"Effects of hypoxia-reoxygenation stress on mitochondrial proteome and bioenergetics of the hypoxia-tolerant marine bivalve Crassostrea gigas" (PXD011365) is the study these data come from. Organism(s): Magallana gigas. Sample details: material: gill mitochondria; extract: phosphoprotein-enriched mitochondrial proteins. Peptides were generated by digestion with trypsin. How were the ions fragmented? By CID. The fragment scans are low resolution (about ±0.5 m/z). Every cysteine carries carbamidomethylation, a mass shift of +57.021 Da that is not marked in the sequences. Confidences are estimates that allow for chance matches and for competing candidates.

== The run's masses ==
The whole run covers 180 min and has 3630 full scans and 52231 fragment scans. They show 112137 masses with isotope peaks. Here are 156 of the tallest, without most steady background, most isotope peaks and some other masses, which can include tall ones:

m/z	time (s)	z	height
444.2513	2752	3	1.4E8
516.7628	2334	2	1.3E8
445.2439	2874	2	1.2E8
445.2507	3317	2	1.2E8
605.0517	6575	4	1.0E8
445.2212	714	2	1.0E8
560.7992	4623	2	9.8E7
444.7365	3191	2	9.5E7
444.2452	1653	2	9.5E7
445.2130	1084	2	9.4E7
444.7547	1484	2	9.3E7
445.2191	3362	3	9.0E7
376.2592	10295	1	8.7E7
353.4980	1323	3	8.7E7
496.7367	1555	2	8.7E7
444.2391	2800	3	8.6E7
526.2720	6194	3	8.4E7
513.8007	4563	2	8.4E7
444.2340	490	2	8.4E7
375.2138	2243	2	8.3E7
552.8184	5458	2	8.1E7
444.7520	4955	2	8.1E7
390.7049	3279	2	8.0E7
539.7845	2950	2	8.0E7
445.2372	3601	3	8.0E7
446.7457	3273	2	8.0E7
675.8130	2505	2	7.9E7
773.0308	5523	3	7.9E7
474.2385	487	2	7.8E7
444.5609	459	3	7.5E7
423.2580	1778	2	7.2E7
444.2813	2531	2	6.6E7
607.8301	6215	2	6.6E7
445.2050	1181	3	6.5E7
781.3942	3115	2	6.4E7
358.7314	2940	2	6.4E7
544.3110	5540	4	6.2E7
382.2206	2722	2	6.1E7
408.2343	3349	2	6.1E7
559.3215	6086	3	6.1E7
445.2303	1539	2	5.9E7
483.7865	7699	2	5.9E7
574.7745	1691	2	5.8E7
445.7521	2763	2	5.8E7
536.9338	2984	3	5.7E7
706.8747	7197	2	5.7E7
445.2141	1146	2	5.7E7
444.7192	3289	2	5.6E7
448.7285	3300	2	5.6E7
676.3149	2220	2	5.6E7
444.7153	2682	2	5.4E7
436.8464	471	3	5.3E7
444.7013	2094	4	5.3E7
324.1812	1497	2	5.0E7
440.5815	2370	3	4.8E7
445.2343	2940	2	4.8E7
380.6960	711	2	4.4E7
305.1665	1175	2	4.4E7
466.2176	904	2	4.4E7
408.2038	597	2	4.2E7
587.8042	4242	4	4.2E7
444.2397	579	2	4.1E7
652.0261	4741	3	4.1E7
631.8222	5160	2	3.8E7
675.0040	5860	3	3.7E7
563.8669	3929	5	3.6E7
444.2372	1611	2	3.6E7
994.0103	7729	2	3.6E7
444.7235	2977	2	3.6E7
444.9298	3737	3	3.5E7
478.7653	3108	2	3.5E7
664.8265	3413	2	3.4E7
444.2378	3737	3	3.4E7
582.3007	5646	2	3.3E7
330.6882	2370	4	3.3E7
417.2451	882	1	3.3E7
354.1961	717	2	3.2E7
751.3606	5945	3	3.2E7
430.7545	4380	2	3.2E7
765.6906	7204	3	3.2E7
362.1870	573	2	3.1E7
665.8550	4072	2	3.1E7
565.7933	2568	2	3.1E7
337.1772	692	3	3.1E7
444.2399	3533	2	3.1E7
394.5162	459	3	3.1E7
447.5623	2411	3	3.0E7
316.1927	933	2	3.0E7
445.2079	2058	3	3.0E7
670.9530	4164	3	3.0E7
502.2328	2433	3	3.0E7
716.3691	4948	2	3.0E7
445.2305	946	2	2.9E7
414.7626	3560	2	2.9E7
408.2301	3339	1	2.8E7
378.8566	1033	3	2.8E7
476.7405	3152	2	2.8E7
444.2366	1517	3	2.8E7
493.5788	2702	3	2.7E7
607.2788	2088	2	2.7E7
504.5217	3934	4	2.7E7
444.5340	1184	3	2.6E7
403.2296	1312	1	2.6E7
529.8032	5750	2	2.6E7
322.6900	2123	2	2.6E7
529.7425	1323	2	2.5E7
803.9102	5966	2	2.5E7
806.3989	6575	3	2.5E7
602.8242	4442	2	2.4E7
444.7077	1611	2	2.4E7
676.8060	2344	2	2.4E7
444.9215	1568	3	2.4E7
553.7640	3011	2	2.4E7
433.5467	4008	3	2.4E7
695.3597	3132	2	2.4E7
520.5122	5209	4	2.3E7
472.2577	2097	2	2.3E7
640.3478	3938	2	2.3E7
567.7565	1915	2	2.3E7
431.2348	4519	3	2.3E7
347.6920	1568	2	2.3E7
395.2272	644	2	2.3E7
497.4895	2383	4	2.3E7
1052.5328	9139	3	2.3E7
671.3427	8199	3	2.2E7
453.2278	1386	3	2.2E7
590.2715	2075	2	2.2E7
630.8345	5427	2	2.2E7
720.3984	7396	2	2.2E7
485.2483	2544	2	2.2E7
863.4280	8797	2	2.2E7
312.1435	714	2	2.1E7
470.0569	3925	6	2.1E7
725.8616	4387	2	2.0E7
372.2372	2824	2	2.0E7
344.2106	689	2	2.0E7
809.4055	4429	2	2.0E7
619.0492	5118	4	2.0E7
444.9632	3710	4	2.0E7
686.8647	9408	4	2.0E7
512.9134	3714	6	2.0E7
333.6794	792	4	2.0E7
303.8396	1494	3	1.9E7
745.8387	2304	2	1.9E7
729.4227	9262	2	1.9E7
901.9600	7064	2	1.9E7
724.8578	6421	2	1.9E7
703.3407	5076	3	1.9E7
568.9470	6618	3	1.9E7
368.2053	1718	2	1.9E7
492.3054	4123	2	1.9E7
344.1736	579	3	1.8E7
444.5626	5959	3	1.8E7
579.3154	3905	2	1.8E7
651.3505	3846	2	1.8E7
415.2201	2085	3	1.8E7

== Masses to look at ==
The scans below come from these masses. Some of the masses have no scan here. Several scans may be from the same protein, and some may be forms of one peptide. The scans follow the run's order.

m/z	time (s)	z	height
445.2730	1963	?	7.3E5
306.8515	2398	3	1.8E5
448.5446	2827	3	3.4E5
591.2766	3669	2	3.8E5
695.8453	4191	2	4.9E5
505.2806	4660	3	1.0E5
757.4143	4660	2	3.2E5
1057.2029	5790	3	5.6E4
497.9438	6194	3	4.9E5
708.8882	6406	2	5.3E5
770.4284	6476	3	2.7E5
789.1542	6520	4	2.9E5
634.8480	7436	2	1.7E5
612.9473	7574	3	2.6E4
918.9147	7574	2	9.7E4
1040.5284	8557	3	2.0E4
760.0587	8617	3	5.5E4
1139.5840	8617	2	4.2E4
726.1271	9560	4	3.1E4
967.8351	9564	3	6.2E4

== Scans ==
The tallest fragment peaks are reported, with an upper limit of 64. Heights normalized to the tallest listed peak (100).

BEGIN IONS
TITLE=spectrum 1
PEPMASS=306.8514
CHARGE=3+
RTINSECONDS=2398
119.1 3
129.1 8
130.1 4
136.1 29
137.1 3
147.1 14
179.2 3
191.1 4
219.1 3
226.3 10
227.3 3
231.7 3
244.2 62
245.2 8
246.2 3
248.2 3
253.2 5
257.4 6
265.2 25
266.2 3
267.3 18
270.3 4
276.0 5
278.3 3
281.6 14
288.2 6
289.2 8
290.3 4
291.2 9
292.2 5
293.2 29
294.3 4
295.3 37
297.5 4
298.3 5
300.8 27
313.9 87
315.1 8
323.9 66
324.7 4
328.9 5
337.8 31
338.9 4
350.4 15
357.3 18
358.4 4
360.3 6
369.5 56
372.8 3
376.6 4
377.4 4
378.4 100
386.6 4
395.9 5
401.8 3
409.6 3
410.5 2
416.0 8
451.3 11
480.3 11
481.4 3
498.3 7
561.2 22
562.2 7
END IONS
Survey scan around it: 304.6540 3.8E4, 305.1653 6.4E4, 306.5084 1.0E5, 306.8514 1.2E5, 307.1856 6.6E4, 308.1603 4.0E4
Candidates, best first:
- YEIRPLK (0.95)
From: Uncharacterized protein (CGI_10017421, K1QCW8, Magallana gigas)
Peak labels: 129.1: y(1)-H2O; 136.1: immonium Y; 147.1: y(1); 265.2: a(2); 281.6: b(4) 2+; 293.2: b(2); 313.9: y(5) 2+; 357.3: y(3); 358.4: y(3) isotope; 378.4: y(6) 2+ or a(3)

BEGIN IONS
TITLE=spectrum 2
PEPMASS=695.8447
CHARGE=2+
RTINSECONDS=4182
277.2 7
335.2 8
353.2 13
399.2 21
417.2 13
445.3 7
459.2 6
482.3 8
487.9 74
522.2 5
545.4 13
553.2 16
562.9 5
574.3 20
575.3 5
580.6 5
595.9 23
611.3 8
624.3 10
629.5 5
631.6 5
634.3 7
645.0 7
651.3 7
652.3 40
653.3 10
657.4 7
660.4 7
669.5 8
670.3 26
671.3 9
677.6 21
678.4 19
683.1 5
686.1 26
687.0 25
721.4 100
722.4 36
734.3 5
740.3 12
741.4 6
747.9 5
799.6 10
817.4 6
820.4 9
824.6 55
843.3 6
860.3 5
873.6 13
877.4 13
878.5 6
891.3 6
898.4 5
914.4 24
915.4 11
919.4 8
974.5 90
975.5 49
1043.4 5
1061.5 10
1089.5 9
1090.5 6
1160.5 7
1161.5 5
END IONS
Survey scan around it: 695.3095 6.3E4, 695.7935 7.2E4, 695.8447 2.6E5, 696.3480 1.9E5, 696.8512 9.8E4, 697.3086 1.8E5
Candidates, best first:
- ETADPGVFEVQAK (0.99)
From: Ras GTPase-activating-like protein IQGAP1 (A0A8W8HRH0, Magallana gigas)
Peak labels: 399.2: b(4)-H2O; 417.2: b(4); 445.3: y(4); 487.9: y(9) 2+; 545.4: y(10) 2+; 553.2: b(6)-H2O; 574.3: y(5); 575.3: y(5) isotope; 631.6: y(12) 2+; 652.3: b(7)-H2O; 653.3: b(7)-H2O isotope; 670.3: b(7); 671.3: b(7) isotope; 721.4: y(6); 722.4: y(6) isotope; 817.4: b(8); 820.4: y(7); 877.4: y(8); 878.5: y(8) isotope; 974.5: y(9); 975.5: y(9) isotope; 1089.5: y(10); 1090.5: y(10) isotope; 1160.5: y(11); 1161.5: y(11) isotope

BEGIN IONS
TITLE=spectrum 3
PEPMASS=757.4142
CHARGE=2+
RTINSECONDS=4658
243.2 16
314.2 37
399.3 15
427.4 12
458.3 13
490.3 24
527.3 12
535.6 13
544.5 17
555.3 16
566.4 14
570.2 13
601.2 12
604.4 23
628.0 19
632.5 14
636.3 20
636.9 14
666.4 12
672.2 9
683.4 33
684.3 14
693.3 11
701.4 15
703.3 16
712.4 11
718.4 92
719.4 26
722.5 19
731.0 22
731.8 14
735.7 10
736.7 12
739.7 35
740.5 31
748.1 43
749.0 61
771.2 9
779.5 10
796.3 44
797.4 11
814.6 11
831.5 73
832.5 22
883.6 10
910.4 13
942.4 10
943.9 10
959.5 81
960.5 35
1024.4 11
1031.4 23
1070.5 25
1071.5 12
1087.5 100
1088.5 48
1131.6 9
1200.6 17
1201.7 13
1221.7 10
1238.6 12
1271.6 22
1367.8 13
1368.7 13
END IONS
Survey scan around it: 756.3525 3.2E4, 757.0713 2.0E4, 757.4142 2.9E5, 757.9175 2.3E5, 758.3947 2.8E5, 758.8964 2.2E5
Candidates, best first:
- IEAIQQINNTIEK (0.99)
From: Ras GTPase-activating-like protein IQGAP1 (A0A8W8HRH0, Magallana gigas)
Peak labels: 243.2: b(2); 314.2: b(3); 399.3: a(4); 427.4: b(4); 490.3: y(4); 527.3: a(5); 544.5: y(9) 2+; 555.3: b(5); 604.4: y(5); 636.3: y(11) 2+; 666.4: b(6)-NH3; 683.4: b(6); 684.3: b(6) isotope; 701.4: y(6)-NH3 or y(12) 2+; 718.4: y(6); 719.4: y(6) isotope; 748.1: parent-H2O 2+; 779.5: b(7)-NH3; 796.3: b(7); 797.4: b(7) isotope; 831.5: y(7); 832.5: y(7) isotope; 910.4: b(8); 959.5: y(8); 960.5: y(8) isotope; 1024.4: b(9); 1070.5: y(9)-NH3; 1071.5: y(9)-NH3 isotope; 1087.5: y(9); 1088.5: y(9) isotope; 1200.6: y(10); 1201.7: y(10) isotope; 1221.7: b(11)-NH3; 1238.6: b(11); 1271.6: y(11); 1367.8: b(12); 1368.7: b(12) isotope

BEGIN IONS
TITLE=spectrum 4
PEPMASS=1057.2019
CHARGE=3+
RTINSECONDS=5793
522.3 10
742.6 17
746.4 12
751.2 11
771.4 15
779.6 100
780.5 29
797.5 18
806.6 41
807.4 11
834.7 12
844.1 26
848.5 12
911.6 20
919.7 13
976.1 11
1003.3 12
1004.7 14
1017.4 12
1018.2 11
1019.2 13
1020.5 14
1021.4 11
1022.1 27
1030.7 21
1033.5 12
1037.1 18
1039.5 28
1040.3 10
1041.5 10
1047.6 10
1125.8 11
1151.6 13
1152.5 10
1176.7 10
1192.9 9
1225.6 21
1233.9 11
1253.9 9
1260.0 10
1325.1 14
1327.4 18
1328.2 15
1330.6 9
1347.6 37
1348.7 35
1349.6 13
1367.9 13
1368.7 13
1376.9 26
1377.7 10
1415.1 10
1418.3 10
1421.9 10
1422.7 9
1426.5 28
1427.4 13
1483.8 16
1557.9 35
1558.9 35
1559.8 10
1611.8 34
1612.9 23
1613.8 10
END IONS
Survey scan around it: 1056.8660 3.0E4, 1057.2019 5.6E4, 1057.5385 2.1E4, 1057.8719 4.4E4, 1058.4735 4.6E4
Candidates, best first:
- LASHIPTGQVM(+15.99)NFAQPIGNEQANAFVVGNK as its M+1 isotope (0.80)
- LASHIPTGQVM(+15.99)NFAQPIGN(+0.98)EQANAFVVGNK (0.15)
From: Uncharacterized protein (CGI_10017421, K1QCW8, Magallana gigas)
Peak labels (best match): 522.3: b(5); 742.6: b(14) 2+; 779.6: y(15) 2+; 797.5: b(15)-H2O 2+; 806.6: b(15) 2+; 848.5: y(8); 911.6: b(17) 2+; 919.7: y(9); 1004.7: b(10); 1030.7: y(10)-NH3; 1047.6: y(10); 1125.8: b(21) 2+; 1151.6: b(11); 1152.5: b(11) isotope; 1176.7: y(11); 1225.6: y(23) 2+; 1253.9: b(24) 2+; 1327.4: b(25) 2+; 1347.6: y(13); 1348.7: y(13) isotope; 1367.9: b(26)-H2O 2+; 1376.9: b(26) 2+; 1426.5: b(27) 2+; 1483.8: b(14); 1557.9: y(15); 1558.9: y(15) isotope; 1611.8: b(15); 1612.9: b(15) isotope

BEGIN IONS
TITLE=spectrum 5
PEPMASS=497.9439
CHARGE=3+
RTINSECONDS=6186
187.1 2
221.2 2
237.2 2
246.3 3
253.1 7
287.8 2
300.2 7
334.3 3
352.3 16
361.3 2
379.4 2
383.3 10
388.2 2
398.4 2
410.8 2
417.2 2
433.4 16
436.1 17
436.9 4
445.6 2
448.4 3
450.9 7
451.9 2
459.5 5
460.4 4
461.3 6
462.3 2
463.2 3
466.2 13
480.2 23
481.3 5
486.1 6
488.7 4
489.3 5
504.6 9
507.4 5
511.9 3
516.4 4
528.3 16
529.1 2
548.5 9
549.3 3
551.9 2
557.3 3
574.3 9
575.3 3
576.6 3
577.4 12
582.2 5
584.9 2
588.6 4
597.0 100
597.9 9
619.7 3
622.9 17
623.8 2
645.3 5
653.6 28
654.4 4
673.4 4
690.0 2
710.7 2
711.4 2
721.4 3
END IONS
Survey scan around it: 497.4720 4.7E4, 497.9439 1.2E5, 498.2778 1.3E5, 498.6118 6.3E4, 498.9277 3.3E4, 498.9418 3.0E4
Candidates, best first:
- ADLPSLHALLAENK (0.99)
From: Uncharacterized protein (CGI_10017421, K1QCW8, Magallana gigas)
Peak labels: 187.1: b(2); 300.2: b(3); 436.1: y(12) 3+; 461.3: y(4); 462.3: y(4) isotope; 466.2: b(5)-H2O; 504.6: y(9) 2+; 548.5: y(10) 2+; 574.3: y(5); 575.3: y(5) isotope; 597.0: y(11) 2+; 653.6: y(12) 2+

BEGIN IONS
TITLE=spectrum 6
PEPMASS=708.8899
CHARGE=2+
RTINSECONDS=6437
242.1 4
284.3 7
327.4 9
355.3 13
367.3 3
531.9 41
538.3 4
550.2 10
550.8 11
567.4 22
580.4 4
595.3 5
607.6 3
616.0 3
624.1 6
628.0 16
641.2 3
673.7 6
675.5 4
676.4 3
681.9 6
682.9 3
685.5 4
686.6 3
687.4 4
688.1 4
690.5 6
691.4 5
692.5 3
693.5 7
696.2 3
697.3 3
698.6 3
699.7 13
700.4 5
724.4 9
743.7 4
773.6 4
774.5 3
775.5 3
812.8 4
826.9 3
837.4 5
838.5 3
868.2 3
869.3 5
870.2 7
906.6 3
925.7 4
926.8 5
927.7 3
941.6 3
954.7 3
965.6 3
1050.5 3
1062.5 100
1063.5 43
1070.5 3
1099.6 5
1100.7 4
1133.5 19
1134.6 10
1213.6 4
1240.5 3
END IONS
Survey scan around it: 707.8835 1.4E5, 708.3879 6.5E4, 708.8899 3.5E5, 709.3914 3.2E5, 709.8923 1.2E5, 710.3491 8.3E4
Candidates, best first:
- LGIAPQIEDLYGK (0.99)
From: Ras GTPase-activating-like protein IQGAP1 (A0A8W8HRH0, Magallana gigas)
Peak labels: 284.3: b(3); 327.4: a(4); 355.3: b(4); 367.3: y(3); 531.9: y(9) 2+; 567.4: y(10) 2+; 580.4: b(6); 595.3: y(5); 675.5: b(7)-H2O; 693.5: b(7); 699.7: parent-H2O 2+; 724.4: y(6); 837.4: y(7); 838.5: y(7) isotope; 965.6: y(8); 1050.5: b(10); 1062.5: y(9); 1063.5: y(9) isotope; 1133.5: y(10); 1134.6: y(10) isotope; 1213.6: b(11)

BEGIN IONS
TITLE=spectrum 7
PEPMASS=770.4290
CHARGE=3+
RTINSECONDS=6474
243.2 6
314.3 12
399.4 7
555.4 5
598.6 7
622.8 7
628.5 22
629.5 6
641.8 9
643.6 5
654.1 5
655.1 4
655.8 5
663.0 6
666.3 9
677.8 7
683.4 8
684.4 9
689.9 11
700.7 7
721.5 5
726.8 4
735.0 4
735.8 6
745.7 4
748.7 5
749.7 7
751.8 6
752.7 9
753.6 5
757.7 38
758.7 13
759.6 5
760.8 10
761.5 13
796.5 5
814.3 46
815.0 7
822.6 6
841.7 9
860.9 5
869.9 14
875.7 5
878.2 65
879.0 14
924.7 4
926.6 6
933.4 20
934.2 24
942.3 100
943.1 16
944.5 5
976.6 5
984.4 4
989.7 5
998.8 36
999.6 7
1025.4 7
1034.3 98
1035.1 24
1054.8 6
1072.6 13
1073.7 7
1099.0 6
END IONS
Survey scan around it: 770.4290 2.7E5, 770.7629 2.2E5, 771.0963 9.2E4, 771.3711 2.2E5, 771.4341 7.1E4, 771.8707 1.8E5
Compared with scan 3, this peptide measures about 795.45 Da heavier. Shared peaks include scan 3's b(3), b(5) and b(6). Shifted by that mass, divided by the ion's charge: scan 3's y(9) 2+ to 942.3 (y(17) 2+ here), y(11) 2+ to 1034.3 (y(19) 2+ here).
Candidates, best first:
- IEAIQQINNTIEKGEPGLTLK (0.99)
From: a variant or close relative of Ras GTPase-activating-like protein IQGAP1 (A0A8W8HRH0, Magallana gigas)
Peak labels: 314.3: b(3); 555.4: b(5); 628.5: y(6); 629.5: y(6) isotope; 643.6: y(12) 2+; 666.3: y(18) 3+ or b(6)-NH3; 683.4: b(6); 684.4: b(12) 2+; 689.9: y(19) 3+; 700.7: y(13) 2+; 757.7: y(14) 2+ or y(7); 814.3: y(15) 2+; 841.7: b(15) 2+; 878.2: y(16) 2+; 942.3: y(17) 2+; 998.8: y(18) 2+; 1034.3: y(19) 2+; 1099.0: y(20) 2+

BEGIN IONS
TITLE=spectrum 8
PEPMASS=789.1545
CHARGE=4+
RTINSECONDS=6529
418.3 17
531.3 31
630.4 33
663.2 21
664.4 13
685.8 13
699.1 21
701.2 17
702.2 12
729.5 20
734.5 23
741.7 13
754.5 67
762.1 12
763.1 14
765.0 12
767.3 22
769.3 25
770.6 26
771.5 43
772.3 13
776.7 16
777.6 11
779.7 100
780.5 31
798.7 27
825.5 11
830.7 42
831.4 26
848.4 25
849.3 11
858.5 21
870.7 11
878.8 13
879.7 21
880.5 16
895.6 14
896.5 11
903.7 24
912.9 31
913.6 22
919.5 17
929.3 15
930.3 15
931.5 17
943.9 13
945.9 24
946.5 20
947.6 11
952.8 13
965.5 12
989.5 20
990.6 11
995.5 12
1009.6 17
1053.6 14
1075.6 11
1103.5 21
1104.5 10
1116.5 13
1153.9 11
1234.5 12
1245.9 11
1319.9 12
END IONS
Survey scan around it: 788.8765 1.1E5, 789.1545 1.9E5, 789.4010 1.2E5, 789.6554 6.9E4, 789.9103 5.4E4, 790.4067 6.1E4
Candidates, best first:
- LASHIPTGQVMNFAQPIGNEQANAFVVGNK as its M+1 isotope (0.65)
- LASHIPTGQVMN(+0.98)FAQPIGNEQANAFVVGNK (0.10)
- LASHIPTGQVMNFAQPIGN(+0.98)EQANAFVVGNK (0.05)
From: Uncharacterized protein (CGI_10017421, K1QCW8, Magallana gigas), if the peptide is right
Peak labels (best match): 663.2: y(6); 734.5: y(7) or b(14) 2+; 779.7: y(15) 2+; 798.7: b(15) 2+; 831.4: y(8)-NH3; 848.4: y(8); 849.3: y(8) isotope; 878.8: y(17) 2+; 903.7: b(17) 2+; 919.5: y(9); 952.8: y(18) 2+; 1009.6: y(19) 2+; 1053.6: b(20) 2+; 1245.9: b(24) 2+

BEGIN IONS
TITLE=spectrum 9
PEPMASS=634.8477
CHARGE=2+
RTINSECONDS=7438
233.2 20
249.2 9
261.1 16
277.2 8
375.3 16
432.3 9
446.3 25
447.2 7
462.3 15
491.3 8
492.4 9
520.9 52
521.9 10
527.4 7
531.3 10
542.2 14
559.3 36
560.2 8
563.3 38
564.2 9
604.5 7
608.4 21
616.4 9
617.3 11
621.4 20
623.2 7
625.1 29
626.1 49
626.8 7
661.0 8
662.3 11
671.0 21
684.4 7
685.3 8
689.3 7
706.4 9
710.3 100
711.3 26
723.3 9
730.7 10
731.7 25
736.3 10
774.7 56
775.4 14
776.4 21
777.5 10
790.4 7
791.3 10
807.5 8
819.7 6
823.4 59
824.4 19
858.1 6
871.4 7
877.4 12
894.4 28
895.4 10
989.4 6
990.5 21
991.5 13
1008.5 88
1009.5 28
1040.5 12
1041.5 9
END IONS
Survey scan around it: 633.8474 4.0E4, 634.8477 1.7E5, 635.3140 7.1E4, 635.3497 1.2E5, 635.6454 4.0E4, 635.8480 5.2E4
Candidates, best first:
- FLNAIFTSLDK (0.99)
From: Ras GTPase-activating-like protein IQGAP1 (A0A8W8HRH0, Magallana gigas)
Peak labels: 233.2: a(2); 261.1: b(2); 375.3: y(3) or b(3); 446.3: b(4); 447.2: b(4) isotope; 462.3: y(4); 531.3: a(5); 542.2: b(5)-NH3; 559.3: b(5); 560.2: b(5) isotope; 563.3: y(5); 564.2: y(5) isotope; 626.1: parent-H2O 2+; 689.3: b(6)-NH3; 706.4: b(6); 710.3: y(6); 711.3: y(6) isotope; 790.4: b(7)-NH3; 807.5: b(7); 823.4: y(7); 824.4: y(7) isotope; 877.4: b(8)-NH3 or y(8)-NH3; 894.4: b(8) or y(8); 989.4: b(9)-H2O; 990.5: b(9)-NH3 or y(9)-H2O; 1008.5: y(9); 1009.5: y(9) isotope

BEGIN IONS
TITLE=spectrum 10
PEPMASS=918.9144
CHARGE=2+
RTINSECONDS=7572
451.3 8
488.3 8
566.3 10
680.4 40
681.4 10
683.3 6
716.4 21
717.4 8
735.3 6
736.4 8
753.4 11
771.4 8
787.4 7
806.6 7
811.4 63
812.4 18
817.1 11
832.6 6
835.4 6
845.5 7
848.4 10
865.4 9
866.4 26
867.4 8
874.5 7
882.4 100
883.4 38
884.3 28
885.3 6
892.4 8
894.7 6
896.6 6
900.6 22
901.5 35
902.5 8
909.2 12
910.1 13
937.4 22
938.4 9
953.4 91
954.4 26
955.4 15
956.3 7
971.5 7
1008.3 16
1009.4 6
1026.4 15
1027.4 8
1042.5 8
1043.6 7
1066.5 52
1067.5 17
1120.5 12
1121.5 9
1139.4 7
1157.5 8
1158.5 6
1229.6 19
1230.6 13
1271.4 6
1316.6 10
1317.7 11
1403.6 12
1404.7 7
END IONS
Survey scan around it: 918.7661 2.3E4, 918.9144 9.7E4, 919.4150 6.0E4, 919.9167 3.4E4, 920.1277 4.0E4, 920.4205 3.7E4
Candidates, best first:
- GFGGDSSYLAAMNDYIR (0.99)
From: Ras GTPase-activating-like protein IQGAP1 (A0A8W8HRH0, Magallana gigas)
Peak labels: 451.3: y(3); 566.3: y(4); 680.4: y(5); 681.4: y(5) isotope; 771.4: b(8); 811.4: y(6); 812.4: y(6) isotope; 817.1: y(15) 2+; 865.4: y(7)-NH3; 866.4: b(9)-H2O; 867.4: b(9)-H2O isotope; 882.4: y(7); 883.4: y(7) isotope; 910.1: parent-H2O 2+; 937.4: b(10)-H2O; 938.4: b(10)-H2O isotope; 953.4: y(8); 954.4: y(8) isotope; 1026.4: b(11); 1027.4: b(11) isotope; 1066.5: y(9); 1067.5: y(9) isotope; 1139.4: b(12)-H2O; 1157.5: b(12); 1158.5: b(12) isotope; 1229.6: y(10); 1230.6: y(10) isotope; 1271.4: b(13); 1316.6: y(11); 1403.6: y(12); 1404.7: y(12) isotope

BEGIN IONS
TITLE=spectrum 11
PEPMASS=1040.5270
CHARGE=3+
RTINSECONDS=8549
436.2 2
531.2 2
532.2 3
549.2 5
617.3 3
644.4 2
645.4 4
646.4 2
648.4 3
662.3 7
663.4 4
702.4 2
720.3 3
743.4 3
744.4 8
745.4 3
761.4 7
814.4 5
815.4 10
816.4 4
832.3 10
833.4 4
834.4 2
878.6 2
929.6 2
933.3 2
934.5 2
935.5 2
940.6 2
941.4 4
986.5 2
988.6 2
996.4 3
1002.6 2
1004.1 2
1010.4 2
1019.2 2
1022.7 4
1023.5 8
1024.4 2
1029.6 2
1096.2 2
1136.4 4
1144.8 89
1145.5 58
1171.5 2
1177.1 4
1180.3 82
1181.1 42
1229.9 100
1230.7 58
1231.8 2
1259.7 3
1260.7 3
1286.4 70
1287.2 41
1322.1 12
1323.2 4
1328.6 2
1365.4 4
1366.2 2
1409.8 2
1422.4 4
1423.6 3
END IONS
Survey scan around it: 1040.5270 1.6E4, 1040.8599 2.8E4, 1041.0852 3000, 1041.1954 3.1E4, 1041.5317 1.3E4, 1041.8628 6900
Candidates, best first:
- YINSAIVAPDAFDIINVEADKQLSNDQR (0.90)
From: Ras GTPase-activating-like protein IQGAP1 (A0A8W8HRH0, Magallana gigas)
Peak labels: 531.2: b(5)-H2O; 549.2: b(5); 645.4: b(6)-NH3; 662.3: b(6); 663.4: b(6) isotope; 743.4: b(7)-H2O; 744.4: b(7)-NH3; 745.4: b(7)-NH3 isotope; 761.4: b(7); 815.4: y(14) 2+ or b(8)-NH3; 832.3: b(8); 833.4: b(8) isotope; 1096.2: y(19) 2+; 1144.8: y(20) 2+; 1180.3: y(21) 2+; 1229.9: y(22) 2+; 1286.4: y(23) 2+; 1322.1: y(24) 2+; 1365.4: y(25) 2+; 1422.4: y(26) 2+

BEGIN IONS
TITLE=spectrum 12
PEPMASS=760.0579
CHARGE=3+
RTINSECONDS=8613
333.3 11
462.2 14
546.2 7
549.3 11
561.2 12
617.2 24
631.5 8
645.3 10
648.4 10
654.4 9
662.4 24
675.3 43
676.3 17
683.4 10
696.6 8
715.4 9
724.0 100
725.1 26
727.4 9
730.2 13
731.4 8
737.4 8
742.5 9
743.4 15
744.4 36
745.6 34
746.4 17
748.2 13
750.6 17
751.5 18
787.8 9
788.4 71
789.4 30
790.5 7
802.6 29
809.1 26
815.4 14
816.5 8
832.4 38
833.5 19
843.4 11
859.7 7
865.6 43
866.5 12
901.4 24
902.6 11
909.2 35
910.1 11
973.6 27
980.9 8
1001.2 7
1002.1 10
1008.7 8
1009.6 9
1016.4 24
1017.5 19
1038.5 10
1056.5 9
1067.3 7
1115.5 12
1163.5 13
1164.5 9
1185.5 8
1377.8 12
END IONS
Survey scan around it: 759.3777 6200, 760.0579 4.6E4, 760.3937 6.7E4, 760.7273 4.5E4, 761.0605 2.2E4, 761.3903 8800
Relative to scan 11, the neutral mass is about 841.41 Da lighter. The peaks in common include scan 11's b(6) and b(8). Shifted by that mass, divided by the ion's charge: that scan's y(20) 2+ to 724.0 (y(13) 2+ here), y(22) 2+ to 809.1 (y(15) 2+ here), y(23) 2+ to 865.6 (y(16) 2+ here), y(26) 2+ to 1001.2 (y(19) 2+ here).
Candidates, best first:
- YINSAIVAPDAFDIINVEADK (0.99)
From: Ras GTPase-activating-like protein IQGAP1 (A0A8W8HRH0, Magallana gigas)
Peak labels: 333.3: y(3); 462.2: y(4); 549.3: b(5) or b(11)-H2O 2+; 561.2: y(5); 645.3: b(6)-NH3; 662.4: b(6); 675.3: y(6); 676.3: y(6) isotope; 724.0: y(13) 2+; 743.4: b(7)-H2O; 744.4: b(7)-NH3; 788.4: y(7); 789.4: y(7) isotope; 802.6: b(15) 2+; 809.1: y(15) 2+; 815.4: b(8)-NH3; 816.5: b(8)-NH3 isotope; 832.4: b(8); 833.5: b(8) isotope; 859.7: b(16) 2+; 865.6: y(16) 2+; 901.4: y(8) or y(17) 2+; 909.2: b(17) 2+; 973.6: b(18) 2+; 1001.2: y(19) 2+; 1016.4: y(9); 1017.5: y(9) isotope; 1115.5: b(11); 1163.5: y(10); 1164.5: y(10) isotope

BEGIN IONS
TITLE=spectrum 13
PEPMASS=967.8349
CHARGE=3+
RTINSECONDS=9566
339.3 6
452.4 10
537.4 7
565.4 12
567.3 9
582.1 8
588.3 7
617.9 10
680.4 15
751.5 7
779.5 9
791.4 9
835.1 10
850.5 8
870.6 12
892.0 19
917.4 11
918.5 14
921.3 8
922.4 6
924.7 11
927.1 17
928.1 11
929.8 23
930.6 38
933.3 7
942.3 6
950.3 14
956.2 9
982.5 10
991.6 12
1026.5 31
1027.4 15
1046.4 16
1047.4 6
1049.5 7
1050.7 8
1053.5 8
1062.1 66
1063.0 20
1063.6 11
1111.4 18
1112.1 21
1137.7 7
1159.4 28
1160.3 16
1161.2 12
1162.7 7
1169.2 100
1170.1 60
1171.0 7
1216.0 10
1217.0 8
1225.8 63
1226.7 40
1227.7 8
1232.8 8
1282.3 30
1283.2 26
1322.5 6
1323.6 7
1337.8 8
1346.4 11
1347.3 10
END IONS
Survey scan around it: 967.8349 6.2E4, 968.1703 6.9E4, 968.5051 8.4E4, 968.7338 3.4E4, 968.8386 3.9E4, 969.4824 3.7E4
Candidates, best first:
- LPQLIDVAAQIASGMAYLESQNYIHR (0.99)
From: Tyrosine-protein kinase (CGI_10014574, K1Q9U0, Magallana gigas)
Peak labels: 339.3: b(3); 452.4: b(4); 537.4: a(5); 565.4: b(5); 588.3: y(4); 680.4: b(6); 779.5: b(7); 791.4: y(13) 2+; 835.1: y(14) 2+; 850.5: b(8); 870.6: y(15) 2+; 917.4: y(7); 927.1: y(16) 2+; 930.6: y(25) 3+; 1026.5: y(18) 2+; 1046.4: y(8); 1047.4: y(8) isotope; 1049.5: b(10); 1062.1: y(19) 2+; 1111.4: y(20) 2+; 1159.4: y(9); 1160.3: y(9) isotope; 1162.7: b(11); 1169.2: y(21) 2+; 1225.8: y(22) 2+; 1282.3: y(23) 2+; 1322.5: y(10); 1346.4: y(24) 2+

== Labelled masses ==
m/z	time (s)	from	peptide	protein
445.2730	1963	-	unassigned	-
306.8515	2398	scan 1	YEIRPLK	Uncharacterized protein (K1QCW8)
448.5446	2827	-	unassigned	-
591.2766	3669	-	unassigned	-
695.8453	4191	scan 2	ETADPGVFEVQAK	Ras GTPase-activating-like protein IQGAP1 (A0A8W8HRH0)
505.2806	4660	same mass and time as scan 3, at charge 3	IEAIQQINNTIEK	Ras GTPase-activating-like protein IQGAP1 (A0A8W8HRH0)
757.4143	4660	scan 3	IEAIQQINNTIEK	Ras GTPase-activating-like protein IQGAP1 (A0A8W8HRH0)
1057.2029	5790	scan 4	LASHIPTGQVM(+15.99)NFAQPIGNEQANAFVVGNK as its M+1 isotope (uncertain)	Uncharacterized protein (K1QCW8)
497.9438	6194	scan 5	ADLPSLHALLAENK	Uncharacterized protein (K1QCW8)
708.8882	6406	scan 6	LGIAPQIEDLYGK	Ras GTPase-activating-like protein IQGAP1 (A0A8W8HRH0)
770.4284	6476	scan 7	IEAIQQINNTIEKGEPGLTLK	a variant or close relative of Ras GTPase-activating-like protein IQGAP1 (A0A8W8HRH0)
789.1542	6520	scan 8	LASHIPTGQVMNFAQPIGNEQANAFVVGNK as its M+1 isotope (uncertain)	Uncharacterized protein (K1QCW8), if the peptide is right
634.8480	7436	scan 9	FLNAIFTSLDK	Ras GTPase-activating-like protein IQGAP1 (A0A8W8HRH0)
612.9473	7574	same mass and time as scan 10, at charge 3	GFGGDSSYLAAMNDYIR	Ras GTPase-activating-like protein IQGAP1 (A0A8W8HRH0)
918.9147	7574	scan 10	GFGGDSSYLAAMNDYIR	Ras GTPase-activating-like protein IQGAP1 (A0A8W8HRH0)
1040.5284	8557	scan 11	YINSAIVAPDAFDIINVEADKQLSNDQR	Ras GTPase-activating-like protein IQGAP1 (A0A8W8HRH0)
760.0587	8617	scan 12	YINSAIVAPDAFDIINVEADK	Ras GTPase-activating-like protein IQGAP1 (A0A8W8HRH0)
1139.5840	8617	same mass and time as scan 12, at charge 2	YINSAIVAPDAFDIINVEADK	Ras GTPase-activating-like protein IQGAP1 (A0A8W8HRH0)
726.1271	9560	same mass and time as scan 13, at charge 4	LPQLIDVAAQIASGMAYLESQNYIHR	Tyrosine-protein kinase (K1Q9U0)
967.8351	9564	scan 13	LPQLIDVAAQIASGMAYLESQNYIHR	Tyrosine-protein kinase (K1Q9U0)

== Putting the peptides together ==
- Scans 1, 4 and 5: 3 peptides of Uncharacterized protein (CGI_10017421, K1QCW8, Magallana gigas). These scans cover residues 41-47, 49-62 and 264-293 of its 327 residues. Scan 8 may belong here too.
- Scans 2, 3, 6, 7, 9, 10, 11 and 12: 8 peptides of Ras GTPase-activating-like protein IQGAP1 (A0A8W8HRH0, Magallana gigas) or of its close relatives.